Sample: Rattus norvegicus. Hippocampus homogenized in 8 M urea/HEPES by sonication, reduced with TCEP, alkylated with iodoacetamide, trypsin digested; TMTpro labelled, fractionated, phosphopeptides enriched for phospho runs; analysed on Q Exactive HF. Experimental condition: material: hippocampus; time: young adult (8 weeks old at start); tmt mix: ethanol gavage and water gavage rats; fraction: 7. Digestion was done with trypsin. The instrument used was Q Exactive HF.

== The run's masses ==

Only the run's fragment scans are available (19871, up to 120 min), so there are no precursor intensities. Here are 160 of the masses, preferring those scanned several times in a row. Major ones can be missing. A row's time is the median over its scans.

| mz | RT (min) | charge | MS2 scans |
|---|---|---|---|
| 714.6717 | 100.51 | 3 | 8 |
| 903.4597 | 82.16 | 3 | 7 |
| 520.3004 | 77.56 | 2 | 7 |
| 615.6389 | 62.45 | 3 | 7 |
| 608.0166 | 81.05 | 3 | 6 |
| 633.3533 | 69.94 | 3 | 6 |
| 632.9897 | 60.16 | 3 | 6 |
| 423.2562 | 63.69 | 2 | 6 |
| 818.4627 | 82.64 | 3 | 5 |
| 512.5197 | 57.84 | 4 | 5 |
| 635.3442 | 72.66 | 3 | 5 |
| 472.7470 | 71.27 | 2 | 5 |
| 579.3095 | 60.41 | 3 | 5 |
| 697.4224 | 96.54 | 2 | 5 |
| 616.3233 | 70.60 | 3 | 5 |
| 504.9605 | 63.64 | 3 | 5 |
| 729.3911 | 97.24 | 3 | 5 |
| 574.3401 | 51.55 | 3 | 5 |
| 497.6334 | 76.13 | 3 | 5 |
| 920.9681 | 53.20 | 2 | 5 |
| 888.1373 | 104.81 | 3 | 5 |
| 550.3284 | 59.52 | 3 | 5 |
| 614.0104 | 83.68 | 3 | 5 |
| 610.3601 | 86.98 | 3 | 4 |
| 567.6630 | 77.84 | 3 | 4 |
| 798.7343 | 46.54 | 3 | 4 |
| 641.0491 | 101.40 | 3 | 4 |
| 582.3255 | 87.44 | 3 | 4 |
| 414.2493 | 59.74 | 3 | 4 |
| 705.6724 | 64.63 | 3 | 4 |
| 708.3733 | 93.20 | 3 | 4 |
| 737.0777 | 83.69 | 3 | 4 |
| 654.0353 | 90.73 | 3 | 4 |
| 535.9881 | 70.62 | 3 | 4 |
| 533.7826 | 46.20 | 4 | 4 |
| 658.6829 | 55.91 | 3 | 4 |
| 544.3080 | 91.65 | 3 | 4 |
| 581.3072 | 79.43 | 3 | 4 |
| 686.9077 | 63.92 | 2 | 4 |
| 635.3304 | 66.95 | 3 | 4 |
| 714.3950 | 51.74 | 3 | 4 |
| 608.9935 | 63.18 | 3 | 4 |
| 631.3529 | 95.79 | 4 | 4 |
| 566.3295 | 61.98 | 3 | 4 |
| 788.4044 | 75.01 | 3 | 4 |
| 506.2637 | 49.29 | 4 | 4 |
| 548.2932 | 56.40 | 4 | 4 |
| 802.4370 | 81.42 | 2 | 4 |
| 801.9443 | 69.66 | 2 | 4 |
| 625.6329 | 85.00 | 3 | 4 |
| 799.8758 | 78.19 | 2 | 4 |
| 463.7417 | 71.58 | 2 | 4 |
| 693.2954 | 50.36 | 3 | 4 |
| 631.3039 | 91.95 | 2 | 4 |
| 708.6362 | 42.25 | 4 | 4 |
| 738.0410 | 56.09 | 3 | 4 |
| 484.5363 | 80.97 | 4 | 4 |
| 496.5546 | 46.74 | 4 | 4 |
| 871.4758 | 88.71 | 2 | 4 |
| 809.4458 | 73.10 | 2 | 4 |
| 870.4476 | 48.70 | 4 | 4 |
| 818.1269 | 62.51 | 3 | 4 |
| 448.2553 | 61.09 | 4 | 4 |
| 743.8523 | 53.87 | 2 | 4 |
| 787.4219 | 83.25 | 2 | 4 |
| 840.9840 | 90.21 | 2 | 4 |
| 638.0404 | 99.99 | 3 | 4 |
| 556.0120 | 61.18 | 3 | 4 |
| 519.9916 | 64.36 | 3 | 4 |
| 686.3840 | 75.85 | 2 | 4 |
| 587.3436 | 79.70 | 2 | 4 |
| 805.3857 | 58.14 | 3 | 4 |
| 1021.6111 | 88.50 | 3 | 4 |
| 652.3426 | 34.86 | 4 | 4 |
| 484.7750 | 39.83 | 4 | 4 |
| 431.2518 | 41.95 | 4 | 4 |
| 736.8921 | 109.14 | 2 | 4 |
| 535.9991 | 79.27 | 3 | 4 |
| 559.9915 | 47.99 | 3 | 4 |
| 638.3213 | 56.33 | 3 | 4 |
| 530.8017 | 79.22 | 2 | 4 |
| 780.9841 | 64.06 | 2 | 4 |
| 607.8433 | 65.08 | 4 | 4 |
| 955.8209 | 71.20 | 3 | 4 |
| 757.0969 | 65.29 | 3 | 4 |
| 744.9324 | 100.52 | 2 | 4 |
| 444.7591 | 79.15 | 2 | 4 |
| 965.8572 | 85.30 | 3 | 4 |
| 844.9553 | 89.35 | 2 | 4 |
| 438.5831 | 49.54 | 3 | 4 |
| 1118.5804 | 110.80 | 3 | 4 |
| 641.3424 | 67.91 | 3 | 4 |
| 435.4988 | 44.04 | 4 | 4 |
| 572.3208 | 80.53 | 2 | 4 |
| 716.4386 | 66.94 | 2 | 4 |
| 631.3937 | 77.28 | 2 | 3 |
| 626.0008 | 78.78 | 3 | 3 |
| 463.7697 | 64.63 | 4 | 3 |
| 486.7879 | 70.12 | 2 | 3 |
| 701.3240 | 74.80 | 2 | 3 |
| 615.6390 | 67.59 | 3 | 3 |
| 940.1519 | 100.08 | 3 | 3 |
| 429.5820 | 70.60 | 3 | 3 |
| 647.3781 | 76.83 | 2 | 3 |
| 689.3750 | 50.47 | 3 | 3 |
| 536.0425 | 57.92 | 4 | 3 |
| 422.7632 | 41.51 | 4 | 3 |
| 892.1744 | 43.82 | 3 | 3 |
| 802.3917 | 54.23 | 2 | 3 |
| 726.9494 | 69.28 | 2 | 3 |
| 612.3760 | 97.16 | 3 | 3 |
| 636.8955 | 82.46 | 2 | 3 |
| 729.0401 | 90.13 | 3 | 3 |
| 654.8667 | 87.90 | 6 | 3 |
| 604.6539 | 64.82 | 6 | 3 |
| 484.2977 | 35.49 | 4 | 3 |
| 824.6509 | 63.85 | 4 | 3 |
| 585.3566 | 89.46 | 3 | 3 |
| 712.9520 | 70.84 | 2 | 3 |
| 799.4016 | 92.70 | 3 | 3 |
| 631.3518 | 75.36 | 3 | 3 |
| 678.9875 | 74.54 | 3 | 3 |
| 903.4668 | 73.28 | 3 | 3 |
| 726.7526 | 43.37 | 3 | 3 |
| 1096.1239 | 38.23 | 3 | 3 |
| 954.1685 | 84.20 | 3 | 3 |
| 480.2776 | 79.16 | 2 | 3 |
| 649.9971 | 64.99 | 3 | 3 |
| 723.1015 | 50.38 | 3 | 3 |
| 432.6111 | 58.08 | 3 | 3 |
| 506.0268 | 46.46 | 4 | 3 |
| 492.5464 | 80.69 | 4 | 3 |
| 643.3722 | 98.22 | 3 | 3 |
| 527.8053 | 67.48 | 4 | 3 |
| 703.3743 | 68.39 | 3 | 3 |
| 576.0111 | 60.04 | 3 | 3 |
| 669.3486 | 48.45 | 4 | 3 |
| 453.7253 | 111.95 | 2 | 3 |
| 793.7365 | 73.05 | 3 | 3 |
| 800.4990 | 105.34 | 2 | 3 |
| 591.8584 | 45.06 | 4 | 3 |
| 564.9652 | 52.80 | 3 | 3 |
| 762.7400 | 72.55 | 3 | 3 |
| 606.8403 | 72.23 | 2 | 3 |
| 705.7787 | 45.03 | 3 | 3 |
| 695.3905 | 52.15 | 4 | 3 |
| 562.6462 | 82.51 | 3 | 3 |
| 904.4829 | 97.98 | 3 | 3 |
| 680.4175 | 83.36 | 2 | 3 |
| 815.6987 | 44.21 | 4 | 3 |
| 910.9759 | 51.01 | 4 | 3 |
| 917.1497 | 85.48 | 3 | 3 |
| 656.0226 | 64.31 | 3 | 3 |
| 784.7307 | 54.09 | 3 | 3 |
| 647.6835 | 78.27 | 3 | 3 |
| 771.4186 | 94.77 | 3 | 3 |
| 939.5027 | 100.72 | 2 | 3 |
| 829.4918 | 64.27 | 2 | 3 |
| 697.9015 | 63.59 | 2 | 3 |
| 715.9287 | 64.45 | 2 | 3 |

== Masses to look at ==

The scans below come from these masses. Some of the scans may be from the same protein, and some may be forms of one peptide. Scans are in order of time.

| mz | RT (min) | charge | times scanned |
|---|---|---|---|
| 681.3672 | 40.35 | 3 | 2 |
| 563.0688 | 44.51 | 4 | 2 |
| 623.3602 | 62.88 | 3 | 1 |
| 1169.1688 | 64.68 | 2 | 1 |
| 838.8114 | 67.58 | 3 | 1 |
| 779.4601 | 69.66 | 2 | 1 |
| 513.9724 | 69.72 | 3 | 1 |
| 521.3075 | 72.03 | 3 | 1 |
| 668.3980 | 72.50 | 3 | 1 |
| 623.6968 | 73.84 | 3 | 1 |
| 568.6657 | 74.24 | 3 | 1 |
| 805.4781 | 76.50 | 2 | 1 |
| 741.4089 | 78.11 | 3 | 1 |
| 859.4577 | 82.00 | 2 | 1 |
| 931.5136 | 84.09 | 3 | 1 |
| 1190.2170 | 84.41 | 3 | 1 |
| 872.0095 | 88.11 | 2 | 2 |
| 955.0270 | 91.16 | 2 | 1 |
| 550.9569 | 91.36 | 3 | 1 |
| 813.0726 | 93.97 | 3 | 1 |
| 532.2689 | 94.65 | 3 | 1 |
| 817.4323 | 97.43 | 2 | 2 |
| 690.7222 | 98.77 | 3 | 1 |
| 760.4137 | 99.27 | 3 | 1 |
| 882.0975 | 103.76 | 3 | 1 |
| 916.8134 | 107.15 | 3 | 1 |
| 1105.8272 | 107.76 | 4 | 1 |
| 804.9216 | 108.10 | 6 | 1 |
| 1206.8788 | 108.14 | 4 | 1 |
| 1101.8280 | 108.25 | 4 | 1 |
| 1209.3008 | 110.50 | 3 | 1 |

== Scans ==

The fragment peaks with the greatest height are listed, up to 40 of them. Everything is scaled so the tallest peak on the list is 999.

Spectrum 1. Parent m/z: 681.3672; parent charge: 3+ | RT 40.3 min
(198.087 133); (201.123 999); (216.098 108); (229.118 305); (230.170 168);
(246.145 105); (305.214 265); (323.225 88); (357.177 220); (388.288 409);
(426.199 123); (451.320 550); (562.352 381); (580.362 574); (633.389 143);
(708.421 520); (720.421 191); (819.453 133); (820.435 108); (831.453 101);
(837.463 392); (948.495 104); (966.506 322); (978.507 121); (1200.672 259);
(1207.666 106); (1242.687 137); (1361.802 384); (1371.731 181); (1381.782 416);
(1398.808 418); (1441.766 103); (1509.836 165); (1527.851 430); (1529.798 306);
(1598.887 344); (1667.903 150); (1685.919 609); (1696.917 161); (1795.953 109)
Interpreted peaks: {"201.12": "a2", "1685.92": "y9", "580.36": "y2", "451.32": "y1", "708.42": "y3", "1527.85": "y7", "1398.81": "y6", "1381.78": "y6-NH3", "837.46": "y4", "562.35": "y2-H2O", "1598.89": "y8", "966.51": "y5", "229.12": "b2", "305.21": "tag ion", "357.18": "b3", "720.42": "int(SAEK[TMTpro])", "1509.84": "y7-H2O", "1667.90": "y9-H2O", "633.39": "int(AEK[TMTpro])", "819.45": "y4-H2O", "198.09": "int(QS-H2O)", "426.20": "b4-H2O", "1795.95": "y10-H2O", "216.10": "int(QS)", "820.44": "y4-NH3", "948.50": "y5-H2O"}
Candidates, best first: {"DLQSAEK[TMTpro]EEQEK[TMTpro]": "high, 99%"}
From: Synaptotagmin-1 (Syt1, P21707)

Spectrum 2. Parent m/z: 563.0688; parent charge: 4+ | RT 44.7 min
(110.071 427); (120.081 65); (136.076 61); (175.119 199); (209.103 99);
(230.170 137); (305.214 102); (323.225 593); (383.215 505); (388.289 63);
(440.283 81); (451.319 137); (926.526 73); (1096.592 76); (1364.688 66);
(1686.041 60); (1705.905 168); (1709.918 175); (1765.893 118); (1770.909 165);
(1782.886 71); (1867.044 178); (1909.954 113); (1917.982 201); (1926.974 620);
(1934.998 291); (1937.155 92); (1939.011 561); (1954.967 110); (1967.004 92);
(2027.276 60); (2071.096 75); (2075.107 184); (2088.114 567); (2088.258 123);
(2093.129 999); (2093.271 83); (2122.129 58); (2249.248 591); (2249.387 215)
Interpreted peaks: -
Candidates, best first: unidentified

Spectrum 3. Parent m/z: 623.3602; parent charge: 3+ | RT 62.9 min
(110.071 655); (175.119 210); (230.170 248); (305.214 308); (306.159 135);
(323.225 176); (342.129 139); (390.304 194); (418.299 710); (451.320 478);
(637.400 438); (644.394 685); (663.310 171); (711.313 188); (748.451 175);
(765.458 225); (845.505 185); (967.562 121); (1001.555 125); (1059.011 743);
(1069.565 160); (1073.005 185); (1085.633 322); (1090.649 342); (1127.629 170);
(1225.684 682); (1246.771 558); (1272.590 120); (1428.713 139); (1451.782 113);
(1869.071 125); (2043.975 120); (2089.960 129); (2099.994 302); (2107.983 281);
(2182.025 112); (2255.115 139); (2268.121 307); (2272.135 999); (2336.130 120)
Interpreted peaks: {"418.30": "b1", "644.39": "b3", "110.07": "immonium H", "451.32": "y1", "637.40": "y2", "305.21": "tag ion", "765.46": "y3", "390.30": "a1", "1127.63": "y7"}
Candidates, best first: {"[TMTpro]-IPEPPAGHQWK[TMTpro]": "high, 99%"}
From: DNA topoisomerase I, mitochondrial (Top1mt, Q6IM78)

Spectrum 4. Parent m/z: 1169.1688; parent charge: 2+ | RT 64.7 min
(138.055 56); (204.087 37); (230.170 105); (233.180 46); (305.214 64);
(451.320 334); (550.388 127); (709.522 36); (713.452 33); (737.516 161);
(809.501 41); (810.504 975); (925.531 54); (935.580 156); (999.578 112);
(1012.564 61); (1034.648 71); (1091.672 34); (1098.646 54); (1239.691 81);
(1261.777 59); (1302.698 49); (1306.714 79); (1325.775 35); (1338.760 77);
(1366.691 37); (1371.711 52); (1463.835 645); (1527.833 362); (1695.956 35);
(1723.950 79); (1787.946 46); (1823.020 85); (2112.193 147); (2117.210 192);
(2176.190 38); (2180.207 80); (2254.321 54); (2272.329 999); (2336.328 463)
Interpreted peaks: {"810.50": "y4", "1463.84": "b9-CH4SO", "1527.83": "b9", "451.32": "y1", "737.52": "b1", "935.58": "b3-CH4SO", "550.39": "y2", "999.58": "b3", "1823.02": "b12-CH4SO", "1239.69": "y9", "1723.95": "b11-CH4SO", "1338.76": "y10", "1034.65": "b4-CH4SO", "305.21": "tag ion", "1012.56": "y6", "1261.78": "b7-CH4SO", "925.53": "y5", "1098.65": "b4", "1787.95": "b11", "709.52": "a1", "1325.78": "b7", "1091.67": "b5-CH4SO", "713.45": "y3"}
Candidates, best first: {"[TMTpro]-K[TMTpro]M[Oxidation]DVGGLSDPYVK[TMTpro]": "high, 99%"}
From: Synaptotagmin-1 (Syt1, P21707) (or a close relative)

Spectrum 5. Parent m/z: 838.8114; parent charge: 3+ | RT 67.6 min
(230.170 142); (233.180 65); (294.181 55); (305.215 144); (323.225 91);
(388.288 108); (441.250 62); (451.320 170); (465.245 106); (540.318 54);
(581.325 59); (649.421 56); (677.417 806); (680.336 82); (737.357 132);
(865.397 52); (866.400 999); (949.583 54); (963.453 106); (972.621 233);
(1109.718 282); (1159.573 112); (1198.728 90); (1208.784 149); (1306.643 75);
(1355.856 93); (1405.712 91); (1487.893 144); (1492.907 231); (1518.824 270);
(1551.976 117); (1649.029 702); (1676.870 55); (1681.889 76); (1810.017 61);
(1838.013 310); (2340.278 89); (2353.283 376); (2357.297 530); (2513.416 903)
Interpreted peaks: {"866.40": "b5", "677.42": "y3", "1649.03": "y9", "1838.01": "b11", "1109.72": "y4", "972.62": "int(PPVFVK[TMTpro])", "451.32": "y1", "1208.78": "y5", "305.22": "tag ion", "737.36": "b4", "1551.98": "y8", "1159.57": "b8", "465.25": "b1", "963.45": "b6", "1355.86": "y6", "1405.71": "b10", "680.34": "b3", "1306.64": "b9", "441.25": "int(PPVF)", "1810.02": "a11", "294.18": "int(PPV)", "540.32": "int(PPVFV)"}
Candidates, best first: {"[TMTpro]-C[Carbamidomethyl]TNGEPPVFVK[TMTpro]PEK[TMTpro]": "high, 99%"}
From: Metabotropic glutamate receptor 7 (Grm7, P35400)

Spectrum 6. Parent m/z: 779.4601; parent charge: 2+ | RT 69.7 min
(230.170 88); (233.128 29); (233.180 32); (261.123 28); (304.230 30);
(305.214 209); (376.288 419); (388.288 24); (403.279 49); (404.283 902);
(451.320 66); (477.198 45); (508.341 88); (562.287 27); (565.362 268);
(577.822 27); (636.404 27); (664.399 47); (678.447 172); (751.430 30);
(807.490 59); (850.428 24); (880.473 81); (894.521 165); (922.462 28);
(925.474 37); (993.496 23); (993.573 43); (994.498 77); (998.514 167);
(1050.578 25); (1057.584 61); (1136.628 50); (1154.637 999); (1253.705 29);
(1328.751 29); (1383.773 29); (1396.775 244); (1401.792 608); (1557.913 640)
Interpreted peaks: {"1154.64": "y8", "404.28": "b1", "1557.91": "precursor", "376.29": "a1", "565.36": "y3", "305.21": "tag ion", "678.45": "y4", "894.52": "y6", "508.34": "y2", "880.47": "b5", "451.32": "y1", "1057.58": "y7", "807.49": "y5", "1136.63": "y8-H2O", "664.40": "b3", "477.20": "int(PYSE)", "751.43": "b4", "233.13": "int(PY-CO)", "261.12": "int(PY)", "577.82": "y8^2+", "636.40": "a3", "1050.58": "b7"}
Candidates, best first: {"[TMTpro]-VPYSELGGK[TMTpro]": "high, 99%"}
From: Synaptotagmin-1 (Syt1, P21707)

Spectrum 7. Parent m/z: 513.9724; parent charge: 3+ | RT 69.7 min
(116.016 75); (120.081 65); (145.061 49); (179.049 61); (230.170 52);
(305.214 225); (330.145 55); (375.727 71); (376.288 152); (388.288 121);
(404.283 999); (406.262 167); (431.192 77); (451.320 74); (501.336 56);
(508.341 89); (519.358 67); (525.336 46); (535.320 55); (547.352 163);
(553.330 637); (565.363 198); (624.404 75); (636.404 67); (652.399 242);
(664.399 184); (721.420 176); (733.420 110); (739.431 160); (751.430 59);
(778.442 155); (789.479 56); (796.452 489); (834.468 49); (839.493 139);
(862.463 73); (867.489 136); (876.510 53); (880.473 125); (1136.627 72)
Interpreted peaks: {"404.28": "b1", "305.21": "tag ion", "565.36": "y3", "664.40": "b3", "547.35": "y3-H2O", "376.29": "a1", "733.42": "b4-H2O", "508.34": "y2", "451.32": "y1", "862.46": "b5", "1136.63": "y8", "636.40": "a3", "751.43": "b4", "789.48": "y5", "501.34": "b2", "876.51": "y6", "834.47": "a5"}
Candidates, best first: {"[TMTpro]-VPYSE[Dehydrated]LGGK[TMTpro]": "low, 50%"}
From: Synaptotagmin-1 (Syt1, P21707), if the peptide is right

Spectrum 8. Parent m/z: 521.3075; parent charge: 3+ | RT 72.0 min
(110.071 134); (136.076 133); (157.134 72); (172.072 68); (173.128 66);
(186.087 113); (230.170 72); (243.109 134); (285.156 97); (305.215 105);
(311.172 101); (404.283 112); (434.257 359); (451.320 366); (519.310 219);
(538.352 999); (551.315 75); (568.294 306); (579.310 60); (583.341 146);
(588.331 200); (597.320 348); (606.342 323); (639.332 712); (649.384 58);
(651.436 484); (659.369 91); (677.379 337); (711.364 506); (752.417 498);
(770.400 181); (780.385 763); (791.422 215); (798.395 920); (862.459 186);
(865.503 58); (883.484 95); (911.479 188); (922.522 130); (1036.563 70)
Interpreted peaks: {"538.35": "y2", "798.40": "b4", "780.39": "b4-H2O", "711.36": "b3", "651.44": "y3", "451.32": "y1", "434.26": "b1", "597.32": "b2", "911.48": "b5", "770.40": "a4", "136.08": "immonium Y", "305.22": "tag ion", "883.48": "a5", "579.31": "b2-H2O"}
Candidates, best first: {"[TMTpro]-EYNSLLSK[TMTpro]": "high, 99%"}
From: Rho GTPase-activating protein 21 (Arhgap21, F1LXQ7)

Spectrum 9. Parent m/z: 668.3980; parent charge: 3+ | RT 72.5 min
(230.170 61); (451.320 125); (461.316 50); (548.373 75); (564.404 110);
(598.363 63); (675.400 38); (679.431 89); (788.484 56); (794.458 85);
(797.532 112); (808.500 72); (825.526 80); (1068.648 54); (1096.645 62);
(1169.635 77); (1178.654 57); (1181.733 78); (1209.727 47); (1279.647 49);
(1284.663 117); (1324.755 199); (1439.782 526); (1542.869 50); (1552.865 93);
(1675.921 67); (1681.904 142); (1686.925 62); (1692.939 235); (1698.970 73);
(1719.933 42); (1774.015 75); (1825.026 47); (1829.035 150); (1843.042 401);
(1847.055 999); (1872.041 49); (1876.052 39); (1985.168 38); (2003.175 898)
Interpreted peaks: {"2003.18": "precursor", "1439.78": "b11", "1324.76": "b10", "451.32": "y1", "797.53": "a5", "564.40": "y2", "1552.87": "b12", "679.43": "y3", "794.46": "y4", "825.53": "b5", "1181.73": "a9", "808.50": "b5-NH3", "598.36": "b3-NH3", "1096.65": "b8", "1178.65": "y8", "1068.65": "a8", "461.32": "b1", "1542.87": "y12", "1209.73": "b9"}
Candidates, best first: {"[TMTpro]-RPGPLPSSLDDLK[TMTpro]": "high, 99%"}
From: Myocardin related transcription factor B (Mrtfb, A0A8I6GJE3)

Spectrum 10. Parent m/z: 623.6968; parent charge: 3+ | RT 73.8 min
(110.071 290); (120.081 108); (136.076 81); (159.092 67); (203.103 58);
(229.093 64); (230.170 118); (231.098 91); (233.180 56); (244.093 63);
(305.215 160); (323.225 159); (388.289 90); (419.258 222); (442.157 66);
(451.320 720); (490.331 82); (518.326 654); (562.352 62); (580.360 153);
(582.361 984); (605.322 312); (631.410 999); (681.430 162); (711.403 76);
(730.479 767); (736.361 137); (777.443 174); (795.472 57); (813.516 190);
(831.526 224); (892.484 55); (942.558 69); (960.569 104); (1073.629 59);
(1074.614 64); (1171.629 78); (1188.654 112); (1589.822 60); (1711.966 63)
Interpreted peaks: {"631.41": "b3", "582.36": "y2", "730.48": "b4", "451.32": "y1", "518.33": "b2", "831.53": "b5", "419.26": "b1", "813.52": "b5-H2O", "681.43": "y3", "305.22": "tag ion", "1188.65": "b8", "960.57": "b6", "231.10": "int(TE)", "490.33": "a2", "1171.63": "b8-NH3", "942.56": "b6-H2O", "229.09": "int(NN)", "1074.61": "b7", "244.09": "int(EN)", "203.10": "int(TE-CO)", "795.47": "y4", "892.48": "y5-NH3"}
Candidates, best first: {"[TMTpro]-NVLVTENNVMK[TMTpro]": "high, 99%"}
From: Fibroblast growth factor receptor (Fgfr2, F1LSG7)

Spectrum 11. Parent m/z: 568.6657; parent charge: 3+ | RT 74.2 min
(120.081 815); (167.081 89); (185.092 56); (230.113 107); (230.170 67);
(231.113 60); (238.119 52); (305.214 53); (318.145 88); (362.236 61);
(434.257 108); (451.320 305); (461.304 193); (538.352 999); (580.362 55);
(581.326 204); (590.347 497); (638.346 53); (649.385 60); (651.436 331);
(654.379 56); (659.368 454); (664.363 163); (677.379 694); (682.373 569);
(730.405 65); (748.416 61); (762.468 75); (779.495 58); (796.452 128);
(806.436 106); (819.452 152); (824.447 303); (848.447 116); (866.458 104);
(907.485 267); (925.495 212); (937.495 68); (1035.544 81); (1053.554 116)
Interpreted peaks: {"538.35": "y2", "120.08": "immonium F", "677.38": "b4", "590.35": "b3", "659.37": "b4-H2O", "651.44": "y3", "451.32": "y1", "824.45": "b5", "907.49": "b6-H2O", "925.50": "b6", "461.30": "b2", "796.45": "a5", "1053.55": "b7", "230.11": "int(TQ)", "806.44": "b5-H2O", "1035.54": "b7-H2O", "762.47": "y4-NH3", "362.24": "b1", "649.39": "a4", "779.50": "y4", "305.21": "tag ion"}
Candidates, best first: {"[TMTpro]-GVESFTQISK[TMTpro]": "high, 99%"}
From: Metabotropic glutamate receptor 7 (Grm7, P35400)

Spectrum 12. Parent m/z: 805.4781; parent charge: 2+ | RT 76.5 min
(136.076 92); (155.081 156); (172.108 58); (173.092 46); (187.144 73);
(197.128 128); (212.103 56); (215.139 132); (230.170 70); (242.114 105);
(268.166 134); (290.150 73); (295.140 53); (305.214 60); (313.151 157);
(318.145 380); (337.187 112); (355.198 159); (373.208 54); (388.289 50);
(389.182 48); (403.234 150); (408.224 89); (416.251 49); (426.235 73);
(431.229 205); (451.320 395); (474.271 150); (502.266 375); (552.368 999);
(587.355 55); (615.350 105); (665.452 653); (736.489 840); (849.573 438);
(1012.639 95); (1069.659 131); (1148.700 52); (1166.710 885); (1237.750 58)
Interpreted peaks: {"552.37": "y2", "1166.71": "y8", "736.49": "y4", "665.45": "y3", "849.57": "y5", "451.32": "y1", "318.15": "int(PGY)", "502.27": "int(PGYLA)", "431.23": "int(PGYL)", "355.20": "b4-H2O", "313.15": "int(SAPG)", "155.08": "int(PG)", "268.17": "b3-H2O", "215.14": "b2", "1069.66": "y7", "197.13": "b2-H2O", "615.35": "int(PGYLAI)", "1012.64": "y6", "136.08": "immonium Y", "187.14": "a2", "426.24": "b5-H2O", "305.21": "tag ion", "1237.75": "y9", "373.21": "b4", "1148.70": "y8-H2O", "389.18": "int(APGY)", "173.09": "int(TA)"}
Candidates, best first: {"LTASAPGYLAITK[TMTpro]": "high, 99%"}
From: Carboxypeptidase E (Cpe, P15087)

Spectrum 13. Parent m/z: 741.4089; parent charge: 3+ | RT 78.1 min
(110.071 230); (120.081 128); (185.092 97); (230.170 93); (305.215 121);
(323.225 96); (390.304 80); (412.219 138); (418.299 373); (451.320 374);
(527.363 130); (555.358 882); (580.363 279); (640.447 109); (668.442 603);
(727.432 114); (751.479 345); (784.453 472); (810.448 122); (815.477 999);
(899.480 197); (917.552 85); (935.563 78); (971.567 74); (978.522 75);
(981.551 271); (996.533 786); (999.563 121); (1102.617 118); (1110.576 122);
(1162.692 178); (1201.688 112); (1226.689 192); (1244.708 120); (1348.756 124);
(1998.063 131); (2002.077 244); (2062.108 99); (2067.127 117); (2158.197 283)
Interpreted peaks: {"815.48": "b4", "555.36": "b2", "996.53": "y6", "668.44": "b3", "784.45": "y4", "451.32": "y1", "418.30": "b1", "751.48": "b4-CH4SO", "580.36": "y2", "981.55": "b6-H2O", "110.07": "immonium H", "899.48": "y5", "1226.69": "b8", "1162.69": "b8-CH4SO", "412.22": "int(PSLN)", "527.36": "a2", "120.08": "immonium F", "1110.58": "y7", "999.56": "b6", "305.22": "tag ion", "727.43": "y3", "640.45": "a3", "185.09": "int(PS)", "390.30": "a1", "935.56": "b6-CH4SO", "978.52": "y6-H2O", "971.57": "a6"}
Candidates, best first: {"[TMTpro]-IHIM[Oxidation]PSLNPDGFEK[TMTpro]": "high, 99%"}
From: Carboxypeptidase E (Cpe, P15087)

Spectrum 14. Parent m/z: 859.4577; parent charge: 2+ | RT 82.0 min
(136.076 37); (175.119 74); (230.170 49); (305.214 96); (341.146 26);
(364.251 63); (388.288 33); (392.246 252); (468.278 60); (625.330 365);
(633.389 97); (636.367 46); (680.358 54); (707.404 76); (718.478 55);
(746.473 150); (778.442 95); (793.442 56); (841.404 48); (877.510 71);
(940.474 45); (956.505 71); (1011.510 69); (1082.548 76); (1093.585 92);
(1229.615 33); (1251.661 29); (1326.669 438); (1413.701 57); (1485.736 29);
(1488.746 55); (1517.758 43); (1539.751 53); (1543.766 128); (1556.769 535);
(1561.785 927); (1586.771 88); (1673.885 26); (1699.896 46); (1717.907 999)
Interpreted peaks: {"1717.91": "precursor", "1326.67": "y12", "625.33": "y5", "392.25": "b1", "305.21": "tag ion", "778.44": "b5", "1093.59": "b8", "1082.55": "y10", "707.40": "b4", "175.12": "y1", "877.51": "b6", "1011.51": "y9", "364.25": "a1", "841.40": "y7", "636.37": "b3", "940.47": "y8", "136.08": "immonium Y", "1229.62": "y11"}
Candidates, best first: {"[TMTpro]-SPFAAVTDYSVTR": "high, 99%"}
From: Connector enhancer of kinase suppressor of ras 2 (Cnksr2, Q9Z1T4)

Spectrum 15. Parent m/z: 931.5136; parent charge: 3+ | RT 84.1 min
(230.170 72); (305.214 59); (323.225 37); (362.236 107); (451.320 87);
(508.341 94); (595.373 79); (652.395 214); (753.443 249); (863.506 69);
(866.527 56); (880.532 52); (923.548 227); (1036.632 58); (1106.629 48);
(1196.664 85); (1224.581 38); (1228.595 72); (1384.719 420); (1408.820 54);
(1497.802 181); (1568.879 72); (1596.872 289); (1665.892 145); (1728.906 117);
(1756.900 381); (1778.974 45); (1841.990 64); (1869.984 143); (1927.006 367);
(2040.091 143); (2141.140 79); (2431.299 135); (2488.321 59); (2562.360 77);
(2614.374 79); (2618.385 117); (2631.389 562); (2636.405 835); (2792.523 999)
Interpreted peaks: {"2792.52": "precursor", "1384.72": "b10", "1756.90": "b13", "1927.01": "b15", "1596.87": "b12", "753.44": "y5", "923.55": "y7", "652.40": "y4", "1497.80": "b11", "2040.09": "b16", "1869.98": "b14", "2431.30": "y20", "1728.91": "a13", "362.24": "b1", "508.34": "y2", "451.32": "y1", "1196.66": "y9", "2141.14": "b17", "595.37": "y3", "1568.88": "a12", "863.51": "b6-NH3", "1841.99": "a14", "305.21": "tag ion", "1036.63": "y8", "866.53": "y6", "1408.82": "y11", "880.53": "b6", "1106.63": "b8"}
Candidates, best first: {"[TMTpro]-GPPPARPEYDLVC[Carbamidomethyl]IGLTGSGK[TMTpro]": "high, 99%"}
From: ADP-ribosylation factor like GTPase 15 (Arl15, A0ABK0LJG8)

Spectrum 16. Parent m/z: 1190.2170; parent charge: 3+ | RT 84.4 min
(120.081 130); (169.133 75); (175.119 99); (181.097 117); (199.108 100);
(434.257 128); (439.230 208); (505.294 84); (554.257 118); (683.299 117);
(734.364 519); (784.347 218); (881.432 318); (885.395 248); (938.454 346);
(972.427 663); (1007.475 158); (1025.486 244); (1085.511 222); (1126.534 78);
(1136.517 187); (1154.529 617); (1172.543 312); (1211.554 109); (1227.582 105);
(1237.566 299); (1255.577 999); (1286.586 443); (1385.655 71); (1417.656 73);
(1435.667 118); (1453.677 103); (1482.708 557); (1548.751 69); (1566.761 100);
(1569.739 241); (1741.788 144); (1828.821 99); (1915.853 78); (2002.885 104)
Interpreted peaks: {"1255.58": "b10", "972.43": "y8", "1154.53": "b9", "1482.71": "y13", "734.36": "b5", "1286.59": "y11", "938.45": "b7", "881.43": "b6", "1172.54": "y10", "1237.57": "b10-H2O", "885.40": "y7", "1025.49": "b8", "1569.74": "y14", "1085.51": "y9", "784.35": "y6", "439.23": "y3", "1136.52": "b9-H2O", "1007.48": "b8-H2O", "1741.79": "y16", "120.08": "immonium F", "434.26": "b1", "1435.67": "b12-H2O", "554.26": "y4", "181.10": "int(TP-H2O)", "683.30": "y5", "1227.58": "a10", "2002.89": "y19", "1453.68": "b12", "199.11": "int(TP)", "1566.76": "b13", "1828.82": "y17", "175.12": "y1", "505.29": "b2", "1126.53": "a9", "1915.85": "y18", "1385.66": "y12", "1548.75": "b13-H2O"}
Candidates, best first: {"[TMTpro]-EAGGDFGSETPTLSSSGDSPVNSLSTTEDTYR": "high, 99%"}
From: Protein TANC1 (Tanc1, Q6F6B3)

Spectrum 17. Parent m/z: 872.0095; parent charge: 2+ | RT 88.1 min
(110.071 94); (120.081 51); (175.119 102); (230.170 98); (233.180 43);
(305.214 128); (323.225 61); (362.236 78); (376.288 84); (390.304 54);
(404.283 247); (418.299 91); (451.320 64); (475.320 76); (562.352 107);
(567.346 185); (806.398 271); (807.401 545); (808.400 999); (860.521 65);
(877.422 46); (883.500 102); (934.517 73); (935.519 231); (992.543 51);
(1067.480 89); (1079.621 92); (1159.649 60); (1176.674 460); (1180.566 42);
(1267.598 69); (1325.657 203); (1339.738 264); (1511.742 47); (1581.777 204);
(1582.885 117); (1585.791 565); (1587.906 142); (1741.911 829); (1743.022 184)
Interpreted peaks: {"1176.67": "y10", "1339.74": "y11", "404.28": "b1", "567.35": "b2", "1743.02": "precursor", "305.21": "tag ion", "175.12": "y1", "883.50": "y7", "1079.62": "y9", "376.29": "a1", "860.52": "b5", "1159.65": "y10-NH3"}
Candidates, best first: {"[TMTpro]-VYPPVPEQLQLR": "fairly high, 90%"}
From: Zinc finger, SWIM-type containing 8 (Zswim8, A0A8I6B124)

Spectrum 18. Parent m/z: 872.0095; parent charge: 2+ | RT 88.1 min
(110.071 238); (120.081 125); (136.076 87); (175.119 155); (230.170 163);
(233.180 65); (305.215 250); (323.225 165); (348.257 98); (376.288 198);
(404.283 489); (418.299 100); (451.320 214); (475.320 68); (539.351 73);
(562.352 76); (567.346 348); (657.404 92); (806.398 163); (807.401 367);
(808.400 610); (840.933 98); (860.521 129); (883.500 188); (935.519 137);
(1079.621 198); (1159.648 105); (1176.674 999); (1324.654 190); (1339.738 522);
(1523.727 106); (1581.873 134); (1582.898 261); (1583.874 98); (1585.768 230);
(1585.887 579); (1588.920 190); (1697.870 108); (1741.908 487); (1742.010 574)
Same precursor as scan 17 and at about the same time. Recurring here: scan 17's b1, b2, b5, y1, y7, y9, y10 and y11.
Interpreted peaks: {"1176.67": "y10", "1339.74": "y11", "404.28": "b1", "567.35": "b2", "305.22": "tag ion", "376.29": "a1", "1079.62": "y9", "883.50": "y7", "175.12": "y1", "860.52": "b5", "1159.65": "y10-NH3", "657.40": "y5", "136.08": "immonium Y", "539.35": "a2"}
Candidates, best first: {"[TMTpro]-VYPPVPEQLQLR": "high, 99%"}
From: Zinc finger, SWIM-type containing 8 (Zswim8, A0A8I6B124)

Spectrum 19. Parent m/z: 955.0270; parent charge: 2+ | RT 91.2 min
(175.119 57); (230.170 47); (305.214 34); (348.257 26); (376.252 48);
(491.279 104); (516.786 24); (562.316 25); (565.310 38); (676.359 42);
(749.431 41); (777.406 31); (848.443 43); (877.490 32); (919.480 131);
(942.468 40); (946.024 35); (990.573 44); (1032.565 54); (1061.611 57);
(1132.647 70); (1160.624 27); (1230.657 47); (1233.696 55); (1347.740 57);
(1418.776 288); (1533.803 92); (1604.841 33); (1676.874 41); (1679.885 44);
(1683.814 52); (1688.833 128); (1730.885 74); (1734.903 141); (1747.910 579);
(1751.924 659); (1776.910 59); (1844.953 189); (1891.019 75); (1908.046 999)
Interpreted peaks: {"1418.78": "y13", "919.48": "b7", "491.28": "b2", "1533.80": "y14", "1132.65": "y10", "1061.61": "y9", "175.12": "y1", "1347.74": "y12", "1233.70": "y11", "1032.57": "b8", "376.25": "b1", "990.57": "y8", "848.44": "b6", "676.36": "b4", "749.43": "y6", "565.31": "y4", "946.02": "precursor-H2O^2+", "305.21": "tag ion", "877.49": "y7", "777.41": "b5", "1160.62": "b9", "348.26": "a1", "562.32": "b3"}
Candidates, best first: {"[TMTpro]-ADANTAALQAILYNR": "high, 99%"}
From: NADH-ubiquinone oxidoreductase chain 5 (Mt-nd5, P11661)

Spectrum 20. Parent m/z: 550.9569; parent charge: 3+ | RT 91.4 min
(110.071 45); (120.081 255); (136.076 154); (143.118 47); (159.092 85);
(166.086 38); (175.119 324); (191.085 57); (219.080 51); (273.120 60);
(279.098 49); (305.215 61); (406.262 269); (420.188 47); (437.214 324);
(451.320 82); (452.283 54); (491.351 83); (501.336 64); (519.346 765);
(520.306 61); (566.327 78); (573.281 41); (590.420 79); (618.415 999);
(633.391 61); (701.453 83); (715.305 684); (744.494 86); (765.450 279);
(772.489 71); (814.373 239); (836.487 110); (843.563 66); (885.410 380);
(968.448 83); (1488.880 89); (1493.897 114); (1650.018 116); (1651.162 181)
Interpreted peaks: {"618.42": "b3", "519.35": "b2", "715.31": "y5", "885.41": "y7", "437.21": "y3", "175.12": "y1", "765.45": "b4", "406.26": "b1", "120.08": "immonium F", "814.37": "y6", "136.08": "immonium Y", "836.49": "b5", "491.35": "a2", "701.45": "b4-CH4SO", "968.45": "y8-CH4SO", "590.42": "a3", "772.49": "b5-CH4SO", "501.34": "b2-H2O", "305.22": "tag ion", "273.12": "y2-NH3", "191.09": "int(M[Oxidation]A-CO)", "219.08": "int(M[Oxidation]A)", "279.10": "int(YD)", "420.19": "y3-NH3"}
Candidates, best first: {"[TMTpro]-TLVM[Oxidation]AVYDFDR selected as M+1": "high, 99%"}
From: Synaptotagmin-1 (Syt1, P21707)

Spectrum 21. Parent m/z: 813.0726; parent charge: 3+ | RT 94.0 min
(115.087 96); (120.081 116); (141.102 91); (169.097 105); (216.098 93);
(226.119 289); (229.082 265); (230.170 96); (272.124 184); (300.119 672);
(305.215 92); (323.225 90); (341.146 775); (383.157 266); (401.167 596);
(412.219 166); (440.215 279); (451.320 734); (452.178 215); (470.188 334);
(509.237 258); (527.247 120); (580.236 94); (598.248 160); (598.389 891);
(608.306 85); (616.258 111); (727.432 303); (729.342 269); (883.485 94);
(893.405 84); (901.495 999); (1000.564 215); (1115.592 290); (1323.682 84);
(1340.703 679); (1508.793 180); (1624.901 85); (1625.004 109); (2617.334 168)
Interpreted peaks: {"901.50": "y5", "598.39": "y2", "341.15": "int(PQD)", "451.32": "y1", "1340.70": "y9", "300.12": "b3", "401.17": "b4", "470.19": "b5-H2O", "727.43": "y3", "1115.59": "y7", "226.12": "int(PQ)", "440.22": "int(PQDV)", "729.34": "b7", "383.16": "b4-H2O", "229.08": "b2", "509.24": "int(PAPQD)", "1000.56": "y6", "272.12": "a3", "1508.79": "y11", "598.25": "b6-H2O", "527.25": "int(PQDVS)", "120.08": "immonium F", "616.26": "b6", "169.10": "int(AP)", "883.49": "y5-H2O", "216.10": "int(SQ)", "305.22": "tag ion", "141.10": "int(AP-CO)", "608.31": "int(PAPQDV)", "1323.68": "y9-NH3"}
Candidates, best first: {"[Acetyl]-ADATSQLEAPAPQDVSSEFK[TMTpro]": "high, 99%"}
From: Solute carrier family 4 member 1 adaptor protein (Slc4a1ap, A0A8I6A1K0)

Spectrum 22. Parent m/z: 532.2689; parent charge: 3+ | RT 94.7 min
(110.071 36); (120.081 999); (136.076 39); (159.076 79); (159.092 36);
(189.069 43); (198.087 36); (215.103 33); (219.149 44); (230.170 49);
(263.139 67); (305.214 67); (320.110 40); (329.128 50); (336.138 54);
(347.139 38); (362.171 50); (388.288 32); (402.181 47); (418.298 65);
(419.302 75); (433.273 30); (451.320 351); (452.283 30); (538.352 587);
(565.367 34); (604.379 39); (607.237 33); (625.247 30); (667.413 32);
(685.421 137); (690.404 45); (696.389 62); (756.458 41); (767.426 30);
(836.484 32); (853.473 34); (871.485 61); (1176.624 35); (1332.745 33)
Interpreted peaks: {"120.08": "immonium F", "538.35": "y2", "451.32": "y1", "685.42": "y3", "159.08": "b2", "305.21": "tag ion", "871.49": "y5", "336.14": "int(GMF)", "329.13": "b4-H2O", "362.17": "int(FVD)", "189.07": "int(MG)", "756.46": "y4", "320.11": "int(MGM)", "347.14": "b4", "853.47": "y5-H2O", "607.24": "b6-H2O", "215.10": "int(VD)", "667.41": "y3-H2O", "625.25": "b6"}
Candidates, best first: {"SAMGMFVDAFSK[TMTpro]": "high, 99%"}
From: Exocyst complex component 8 (Exoc8, O54924)

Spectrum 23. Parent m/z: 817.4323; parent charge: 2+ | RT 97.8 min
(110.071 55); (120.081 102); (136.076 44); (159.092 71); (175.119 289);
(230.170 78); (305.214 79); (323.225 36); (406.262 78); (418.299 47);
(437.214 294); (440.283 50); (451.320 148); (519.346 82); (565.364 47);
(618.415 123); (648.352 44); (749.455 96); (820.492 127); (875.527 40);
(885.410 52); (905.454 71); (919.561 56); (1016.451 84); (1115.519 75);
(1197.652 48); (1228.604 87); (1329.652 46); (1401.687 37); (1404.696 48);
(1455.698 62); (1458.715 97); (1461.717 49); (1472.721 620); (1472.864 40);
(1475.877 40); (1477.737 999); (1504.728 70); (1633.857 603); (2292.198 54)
Interpreted peaks: {"1633.86": "precursor", "437.21": "y3", "175.12": "y1", "820.49": "b5", "618.42": "b3", "120.08": "immonium F", "749.46": "b4", "1228.60": "y10", "1016.45": "y8", "519.35": "b2", "305.21": "tag ion", "406.26": "b1", "1115.52": "y9", "919.56": "b6", "885.41": "y7", "1197.65": "b8", "136.08": "immonium Y"}
Candidates, best first: {"[TMTpro]-TLVMAVYDFDR": "high, 99%"}
From: Synaptotagmin-1 (Syt1, P21707)

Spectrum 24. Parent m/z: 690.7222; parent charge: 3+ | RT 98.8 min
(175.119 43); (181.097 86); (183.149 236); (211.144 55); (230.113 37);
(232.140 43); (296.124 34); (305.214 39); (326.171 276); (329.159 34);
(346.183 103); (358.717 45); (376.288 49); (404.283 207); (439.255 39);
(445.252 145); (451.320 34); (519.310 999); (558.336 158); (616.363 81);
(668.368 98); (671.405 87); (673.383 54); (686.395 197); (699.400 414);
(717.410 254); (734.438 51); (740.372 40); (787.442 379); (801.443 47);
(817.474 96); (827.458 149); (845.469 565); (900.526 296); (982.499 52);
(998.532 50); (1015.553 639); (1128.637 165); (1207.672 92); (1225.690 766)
Interpreted peaks: {"519.31": "b2", "1225.69": "y11", "1015.55": "y9", "845.47": "b5", "699.40": "b4-H2O", "787.44": "y7", "900.53": "y8", "326.17": "int(PID)", "717.41": "b4", "183.15": "int(PI-CO)", "404.28": "b1", "686.40": "y6", "1128.64": "y10", "558.34": "y5", "827.46": "b5-H2O", "445.25": "y4", "346.18": "y3", "668.37": "y12-H2O^2+", "817.47": "a5", "1207.67": "y11-H2O", "616.36": "b3", "211.14": "int(PI)", "998.53": "y9-NH3", "376.29": "a1", "232.14": "y2", "175.12": "y1", "305.21": "tag ion", "439.26": "int(PIDL)", "230.11": "int(TQ)", "329.16": "y3-NH3"}
Candidates, best first: {"[TMTpro]-VDPTQPIDLTQLVNGR": "high, 99%"}
From: Large ribosomal subunit protein uL15m (Mrpl15, A6JFJ5)

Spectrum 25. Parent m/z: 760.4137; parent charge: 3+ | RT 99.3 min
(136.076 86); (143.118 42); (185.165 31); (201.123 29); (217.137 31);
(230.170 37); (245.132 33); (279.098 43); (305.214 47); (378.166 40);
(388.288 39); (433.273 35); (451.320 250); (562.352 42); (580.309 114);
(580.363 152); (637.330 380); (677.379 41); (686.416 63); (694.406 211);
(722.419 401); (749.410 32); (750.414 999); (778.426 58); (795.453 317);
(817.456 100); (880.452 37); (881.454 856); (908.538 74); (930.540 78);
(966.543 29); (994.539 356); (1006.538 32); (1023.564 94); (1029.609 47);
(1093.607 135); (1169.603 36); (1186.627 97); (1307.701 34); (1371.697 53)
Interpreted peaks: {"750.41": "b5", "881.45": "b6", "722.42": "a5", "637.33": "b4", "994.54": "b7", "795.45": "y4", "451.32": "y1", "694.41": "y3", "580.36": "y2", "1093.61": "b8", "580.31": "b3", "817.46": "b6-CH4SO", "1186.63": "y7", "1023.56": "y6", "136.08": "immonium Y", "930.54": "b7-CH4SO", "908.54": "y5", "686.42": "b5-CH4SO", "778.43": "y4-NH3", "1371.70": "b10", "305.21": "tag ion", "1029.61": "b8-CH4SO", "279.10": "int(YD)", "562.35": "y2-H2O", "677.38": "y3-NH3", "378.17": "int(VYD)", "1169.60": "y7-NH3", "433.27": "b2", "1307.70": "b10-CH4SO", "245.13": "int(IM)", "1006.54": "y6-NH3", "217.14": "int(IM-CO)", "966.54": "a7"}
Candidates, best first: {"[TMTpro]-GAM[Oxidation]GIMLVYDITNEK[TMTpro]": "high, 99%"}
From: Ras-related protein Rab-8A (Rab8a, P35280) (or a close relative)

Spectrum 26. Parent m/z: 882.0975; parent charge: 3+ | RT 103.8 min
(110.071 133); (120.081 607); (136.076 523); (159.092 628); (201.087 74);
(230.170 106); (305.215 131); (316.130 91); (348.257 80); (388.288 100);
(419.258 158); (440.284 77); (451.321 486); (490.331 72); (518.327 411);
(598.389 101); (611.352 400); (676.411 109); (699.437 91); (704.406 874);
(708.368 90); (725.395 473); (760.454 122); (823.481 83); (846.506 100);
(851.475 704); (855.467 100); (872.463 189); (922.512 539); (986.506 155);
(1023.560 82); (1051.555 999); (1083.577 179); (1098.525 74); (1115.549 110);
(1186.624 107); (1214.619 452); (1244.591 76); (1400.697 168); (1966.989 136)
Interpreted peaks: {"1051.56": "b6", "704.41": "b3", "851.48": "b4", "159.09": "immonium W", "120.08": "immonium F", "922.51": "b5", "136.08": "immonium Y", "451.32": "y1", "725.40": "y3", "1214.62": "b7", "518.33": "b2", "611.35": "y2", "872.46": "y4", "1400.70": "b8", "419.26": "b1", "986.51": "y5", "305.22": "tag ion", "1115.55": "y6", "676.41": "a3", "1186.62": "a7", "316.13": "int(WE)", "708.37": "y3-NH3", "823.48": "a4", "1023.56": "a6", "1244.59": "y7", "201.09": "int(AE)", "1098.53": "y6-NH3", "490.33": "a2"}
Candidates, best first: {"[TMTpro]-NVWFAEYWEENFNC[Carbamidomethyl]K[TMTpro]": "high, 99%"}
From: Metabotropic glutamate receptor 7 (Grm7, P35400)

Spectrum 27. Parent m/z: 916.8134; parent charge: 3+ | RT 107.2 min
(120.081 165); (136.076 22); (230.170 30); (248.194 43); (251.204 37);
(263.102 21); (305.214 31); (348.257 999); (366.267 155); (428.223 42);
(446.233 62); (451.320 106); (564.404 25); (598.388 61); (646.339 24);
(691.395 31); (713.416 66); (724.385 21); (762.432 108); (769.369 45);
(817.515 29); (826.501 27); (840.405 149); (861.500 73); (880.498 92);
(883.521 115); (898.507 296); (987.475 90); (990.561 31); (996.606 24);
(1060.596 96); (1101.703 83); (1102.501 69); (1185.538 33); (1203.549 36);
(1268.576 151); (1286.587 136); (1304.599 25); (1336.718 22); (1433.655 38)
Interpreted peaks: {"120.08": "immonium F", "1286.59": "b9-H2O", "883.52": "y5", "451.32": "y1", "713.42": "y3", "598.39": "y2", "1433.66": "b10-H2O", "1203.55": "b8", "1185.54": "b8-H2O", "305.21": "tag ion", "826.50": "y4", "1304.60": "b9", "996.61": "y6"}
Candidates, best first: {"[TMTpro]-FSEDAFN[Deamidated]STFISTIGIDFK[TMTpro]": "low, 60%", "[TMTpro]-FSDDAFNTTFISTIGIDFK[TMTpro] selected as M+1": "very low, 20%"}
Another sequence also explains some of the peaks.
From: Ras-related protein Rab-8A (Rab8a, P35280), if the peptide is right

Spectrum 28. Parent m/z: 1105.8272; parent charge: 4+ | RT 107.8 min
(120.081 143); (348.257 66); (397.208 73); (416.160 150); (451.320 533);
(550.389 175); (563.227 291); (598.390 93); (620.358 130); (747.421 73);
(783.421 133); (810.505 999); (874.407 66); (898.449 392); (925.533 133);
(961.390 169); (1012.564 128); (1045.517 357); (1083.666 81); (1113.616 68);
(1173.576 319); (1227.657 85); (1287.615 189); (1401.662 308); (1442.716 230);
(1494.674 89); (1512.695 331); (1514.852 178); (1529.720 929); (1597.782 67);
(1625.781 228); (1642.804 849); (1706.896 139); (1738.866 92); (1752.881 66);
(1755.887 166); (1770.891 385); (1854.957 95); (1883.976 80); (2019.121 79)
Interpreted peaks: {"810.51": "y4", "1529.72": "b10", "1642.80": "b11", "451.32": "y1", "898.45": "b5", "1770.89": "y14", "1045.52": "b6", "1512.70": "b10-NH3", "1173.58": "b7", "1401.66": "b9", "1625.78": "b11-NH3", "1287.62": "b8", "550.39": "y2", "1755.89": "b12", "120.08": "immonium F", "1706.90": "y14-CH4SO", "783.42": "b4", "925.53": "y5", "620.36": "b3", "1012.56": "y6", "1854.96": "b13", "1738.87": "b12-NH3", "1227.66": "y9", "1883.98": "y15", "397.21": "int(PALD)", "1113.62": "y7", "1752.88": "y14-H2O"}
Candidates, best first: {"[TMTpro]-SLDYDFQNNQLLVGIIQAAELPALDM[Oxidation]GGTSDPYVK[TMTpro]": "fairly high, 90%", "[TMTpro]-SLDYDFQNNQLLVGIIQAAELP[Oxidation]ALDMGGTSDPYVK[TMTpro]": "very low, 5%"}
Same sequence; the site is what is uncertain.
From: Synaptotagmin-1 (Syt1, P21707)

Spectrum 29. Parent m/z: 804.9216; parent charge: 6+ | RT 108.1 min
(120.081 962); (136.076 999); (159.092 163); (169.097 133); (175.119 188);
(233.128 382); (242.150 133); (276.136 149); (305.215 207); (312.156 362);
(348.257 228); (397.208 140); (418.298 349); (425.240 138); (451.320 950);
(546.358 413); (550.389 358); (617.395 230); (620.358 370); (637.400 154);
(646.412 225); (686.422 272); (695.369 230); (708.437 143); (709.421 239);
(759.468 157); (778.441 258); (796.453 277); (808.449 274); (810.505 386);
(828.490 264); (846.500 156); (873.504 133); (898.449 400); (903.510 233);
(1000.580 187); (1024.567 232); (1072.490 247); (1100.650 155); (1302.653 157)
Against scan 28, this peptide measures about 404.21 Da heavier. The peaks in common include scan 28's y1, y2 and y4. Shifted by that mass: that scan's b3 to 1024.57 (b6 here), b5 to 1302.65 (b8 here).
Interpreted peaks: {"136.08": "immonium Y", "120.08": "immonium F", "451.32": "y1", "546.36": "b2", "810.51": "y4", "550.39": "y2", "418.30": "b1", "796.45": "b4", "778.44": "b4-H2O", "709.42": "b3", "1024.57": "b6", "305.22": "tag ion", "1302.65": "b8", "276.14": "int(FQ)", "397.21": "int(PALD)", "242.15": "int(QL)", "169.10": "int(PA)"}
Candidates, best first: {"[TMTpro]-LQYSLDYDFQNNQLLVGIIQAAELPALDM[Oxidation]GGTSDPYVK[TMTpro]": "low, 60%"}
From: Synaptotagmin-1 (Syt1, P21707), if the peptide is right

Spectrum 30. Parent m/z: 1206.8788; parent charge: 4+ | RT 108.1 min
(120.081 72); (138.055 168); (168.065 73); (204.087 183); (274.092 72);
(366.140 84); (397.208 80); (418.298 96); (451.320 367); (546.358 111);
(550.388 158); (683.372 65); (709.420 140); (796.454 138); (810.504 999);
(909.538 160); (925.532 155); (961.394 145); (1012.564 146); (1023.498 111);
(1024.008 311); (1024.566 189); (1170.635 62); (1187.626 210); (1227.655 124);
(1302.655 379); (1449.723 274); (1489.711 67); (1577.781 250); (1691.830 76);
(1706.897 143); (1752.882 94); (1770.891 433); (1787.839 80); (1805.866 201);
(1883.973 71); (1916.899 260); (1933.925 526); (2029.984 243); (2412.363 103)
Compared with scan 28, the neutral mass is about 404.21 Da heavier. Shared peaks include scan 28's y1, y2, y4, y5, y6, y9, y14 and y15. Moved by the same mass: that scan's b3 to 1024.57 (b6 here), b4 to 1187.63 (b7 here), b5 to 1302.66 (b8 here), b6 to 1449.72 (b9 here), b7 to 1577.78 (b10 here).
Interpreted peaks: {"810.50": "y4", "1933.93": "b13", "1770.89": "y14", "1302.66": "b8", "451.32": "y1", "1449.72": "b9", "1916.90": "b13-NH3", "1577.78": "b10", "2029.98": "b14-NH3", "1187.63": "b7", "1805.87": "b12", "1024.57": "b6", "909.54": "b5", "550.39": "y2", "925.53": "y5", "1012.56": "y6", "1706.90": "y14-CH4SO", "709.42": "b3", "796.45": "b4", "1227.66": "y9", "546.36": "b2", "418.30": "b1", "1752.88": "y14-H2O", "397.21": "int(PALD)", "1691.83": "b11", "120.08": "immonium F", "1883.97": "y15", "1489.71": "y11", "1170.64": "y8"}
Candidates, best first: {"[TMTpro]-LQYSLDYDFQNNQLLVGIIQAAELPALDM[Oxidation]GGTSDPYVK[TMTpro]": "high, 99%"}
From: Synaptotagmin-1 (Syt1, P21707)

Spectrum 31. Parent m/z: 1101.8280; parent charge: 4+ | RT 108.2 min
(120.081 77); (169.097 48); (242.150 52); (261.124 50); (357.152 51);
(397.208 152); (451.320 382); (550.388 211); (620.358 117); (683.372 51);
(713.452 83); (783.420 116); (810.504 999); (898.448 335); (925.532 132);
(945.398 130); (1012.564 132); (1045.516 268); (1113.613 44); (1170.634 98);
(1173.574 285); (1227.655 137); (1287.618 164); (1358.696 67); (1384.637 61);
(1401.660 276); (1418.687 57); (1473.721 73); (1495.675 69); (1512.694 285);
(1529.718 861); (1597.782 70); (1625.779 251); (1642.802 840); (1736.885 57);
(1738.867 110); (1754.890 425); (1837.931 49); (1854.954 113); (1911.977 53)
Against scan 28, this peptide measures about 16.00 Da lighter. The peaks in common include scan 28's b13, y1, y2, y4, y5, y6, y7 and y9. Moved by the same mass: that scan's y14 to 1754.89.
Interpreted peaks: {"810.50": "y4", "1529.72": "b10", "1642.80": "b11", "1754.89": "y14", "451.32": "y1", "898.45": "b5", "1512.69": "b10-NH3", "1173.57": "b7", "1401.66": "b9", "1045.52": "b6", "1625.78": "b11-NH3", "550.39": "y2", "1287.62": "b8", "397.21": "int(PALD)", "1227.66": "y9", "1012.56": "y6", "925.53": "y5", "620.36": "b3", "783.42": "b4", "1854.95": "b13", "1738.87": "b12-NH3", "1170.63": "y8", "713.45": "y3", "120.08": "immonium F", "1473.72": "y11", "1358.70": "y10", "1384.64": "b9-NH3", "1736.89": "y14-H2O", "1911.98": "b14", "242.15": "int(QL)", "357.15": "int(QNN)", "261.12": "int(PY)", "1837.93": "b13-NH3", "169.10": "int(PA)", "1113.61": "y7"}
Candidates, best first: {"[TMTpro]-SLDYDFQNNQLLVGIIQAAELPALDMGGTSDPYVK[TMTpro]": "high, 99%"}
From: Synaptotagmin-1 (Syt1, P21707)

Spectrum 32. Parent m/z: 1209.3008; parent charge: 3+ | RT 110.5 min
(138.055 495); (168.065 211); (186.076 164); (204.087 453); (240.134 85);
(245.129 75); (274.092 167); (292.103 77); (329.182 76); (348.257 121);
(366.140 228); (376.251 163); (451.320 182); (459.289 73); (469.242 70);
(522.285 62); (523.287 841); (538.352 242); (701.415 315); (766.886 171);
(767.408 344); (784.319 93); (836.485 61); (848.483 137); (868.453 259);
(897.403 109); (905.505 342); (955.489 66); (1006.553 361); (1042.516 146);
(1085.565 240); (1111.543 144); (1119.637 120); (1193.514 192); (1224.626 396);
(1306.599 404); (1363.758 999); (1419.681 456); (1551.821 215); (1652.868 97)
Interpreted peaks: {"1363.76": "y9", "523.29": "b2", "1419.68": "b10", "1306.60": "b9", "1006.55": "y6", "767.41": "b4", "905.51": "y5", "701.42": "y3", "868.45": "b5", "538.35": "y2", "1551.82": "y11", "1193.51": "b8", "451.32": "y1", "376.25": "b1", "1042.52": "b7", "848.48": "y4", "348.26": "a1", "1119.64": "y7", "1652.87": "y12", "329.18": "int(GSLA)", "245.13": "int(PF)", "459.29": "b2-CH4SO", "955.49": "b6"}
Candidates, best first: {"[TMTpro]-AM[Oxidation]PFTSSC[Trioxidation]LIIGSLALTGMPFLTGFYSK[TMTpro]": "fairly high, 90%"}
From: NADH-ubiquinone oxidoreductase chain 5 (Mt-nd5, P11661)

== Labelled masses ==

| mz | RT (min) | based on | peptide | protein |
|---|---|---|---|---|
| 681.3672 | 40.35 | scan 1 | DLQSAEK[TMTpro]EEQEK[TMTpro] | Syt1 |
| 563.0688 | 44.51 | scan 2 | unassigned | - |
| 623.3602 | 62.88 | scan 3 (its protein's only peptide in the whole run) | [TMTpro]-IPEPPAGHQWK[TMTpro] | Top1mt (rests on one peptide) |
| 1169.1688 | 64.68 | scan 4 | [TMTpro]-K[TMTpro]M[Oxidation]DVGGLSDPYVK[TMTpro] | Syt1 (or a close relative) |
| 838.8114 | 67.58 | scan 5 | [TMTpro]-C[Carbamidomethyl]TNGEPPVFVK[TMTpro]PEK[TMTpro] | Grm7 |
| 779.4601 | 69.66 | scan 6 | [TMTpro]-VPYSELGGK[TMTpro] | Syt1 |
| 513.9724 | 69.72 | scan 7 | [TMTpro]-VPYSE[Dehydrated]LGGK[TMTpro] (only a guess) | Syt1, if the peptide is right |
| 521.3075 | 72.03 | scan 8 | [TMTpro]-EYNSLLSK[TMTpro] | Arhgap21 |
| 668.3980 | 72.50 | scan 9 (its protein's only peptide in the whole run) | [TMTpro]-RPGPLPSSLDDLK[TMTpro] | Mrtfb (rests on one peptide) |
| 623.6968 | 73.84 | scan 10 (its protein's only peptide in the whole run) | [TMTpro]-NVLVTENNVMK[TMTpro] | Fgfr2 (rests on one peptide) |
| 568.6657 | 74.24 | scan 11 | [TMTpro]-GVESFTQISK[TMTpro] | Grm7 |
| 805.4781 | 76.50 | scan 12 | LTASAPGYLAITK[TMTpro] | Cpe |
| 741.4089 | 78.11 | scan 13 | [TMTpro]-IHIM[Oxidation]PSLNPDGFEK[TMTpro] | Cpe |
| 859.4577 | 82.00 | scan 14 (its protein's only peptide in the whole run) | [TMTpro]-SPFAAVTDYSVTR | Cnksr2 (rests on one peptide) |
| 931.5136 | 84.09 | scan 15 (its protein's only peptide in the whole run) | [TMTpro]-GPPPARPEYDLVC[Carbamidomethyl]IGLTGSGK[TMTpro] | Arl15 (rests on one peptide) |
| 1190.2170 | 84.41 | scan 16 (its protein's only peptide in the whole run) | [TMTpro]-EAGGDFGSETPTLSSSGDSPVNSLSTTEDTYR | Tanc1 (rests on one peptide) |
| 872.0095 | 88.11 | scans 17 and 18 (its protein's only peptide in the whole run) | [TMTpro]-VYPPVPEQLQLR | Zswim8 (rests on one peptide) |
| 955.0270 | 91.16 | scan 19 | [TMTpro]-ADANTAALQAILYNR | Mt-nd5 |
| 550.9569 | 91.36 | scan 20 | [TMTpro]-TLVM[Oxidation]AVYDFDR selected as M+1 | Syt1 |
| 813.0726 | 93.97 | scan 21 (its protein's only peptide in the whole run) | [Acetyl]-ADATSQLEAPAPQDVSSEFK[TMTpro] | Slc4a1ap (rests on one peptide) |
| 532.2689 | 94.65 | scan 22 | SAMGMFVDAFSK[TMTpro] | Exoc8 |
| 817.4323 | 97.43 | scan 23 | [TMTpro]-TLVMAVYDFDR | Syt1 |
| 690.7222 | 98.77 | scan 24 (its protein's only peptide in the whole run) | [TMTpro]-VDPTQPIDLTQLVNGR | Mrpl15 (rests on one peptide) |
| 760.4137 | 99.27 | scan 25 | [TMTpro]-GAM[Oxidation]GIMLVYDITNEK[TMTpro] | Rab8a (or a close relative) |
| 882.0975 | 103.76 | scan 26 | [TMTpro]-NVWFAEYWEENFNC[Carbamidomethyl]K[TMTpro] | Grm7 |
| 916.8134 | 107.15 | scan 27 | [TMTpro]-FSEDAFN[Deamidated]STFISTIGIDFK[TMTpro] (uncertain) | Rab8a, if the peptide is right |
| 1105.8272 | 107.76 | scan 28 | [TMTpro]-SLDYDFQNNQLLVGIIQAAELPALDM[Oxidation]GGTSDPYVK[TMTpro] (site uncertain) | Syt1 |
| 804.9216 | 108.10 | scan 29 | [TMTpro]-LQYSLDYDFQNNQLLVGIIQAAELPALDM[Oxidation]GGTSDPYVK[TMTpro] (uncertain) | Syt1, if the peptide is right |
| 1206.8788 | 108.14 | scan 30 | [TMTpro]-LQYSLDYDFQNNQLLVGIIQAAELPALDM[Oxidation]GGTSDPYVK[TMTpro] | Syt1 |
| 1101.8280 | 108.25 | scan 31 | [TMTpro]-SLDYDFQNNQLLVGIIQAAELPALDMGGTSDPYVK[TMTpro] | Syt1 |
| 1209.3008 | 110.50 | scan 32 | [TMTpro]-AM[Oxidation]PFTSSC[Trioxidation]LIIGSLALTGMPFLTGFYSK[TMTpro] | Mt-nd5 |

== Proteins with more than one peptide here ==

- Scans 1, 4, 6, 20, 23, 28, 30 and 31: 6 peptides of Synaptotagmin-1 (Syt1, P21707). These scans cover residues 145-182, 214-233, 261-272 and 301-313 of its 421 residues. 1 of the peptides could also come from a close relative. Scans 7 and 29 may belong here too.
- Scans 5, 11 and 26: 3 peptides of Metabotropic glutamate receptor 7 (Grm7, P35400). These scans cover residues 136-149, 234-243 and 361-375 of its 915 residues.
- Scans 12 and 13: 2 peptides of Carboxypeptidase E (Cpe, P15087). These scans cover residues 151-164 and 421-433 of its 476 residues.
- Scans 19 and 32: 2 peptides of NADH-ubiquinone oxidoreductase chain 5 (Mt-nd5, P11661). These scans cover residues 162-176 and 364-391 of its 609 residues.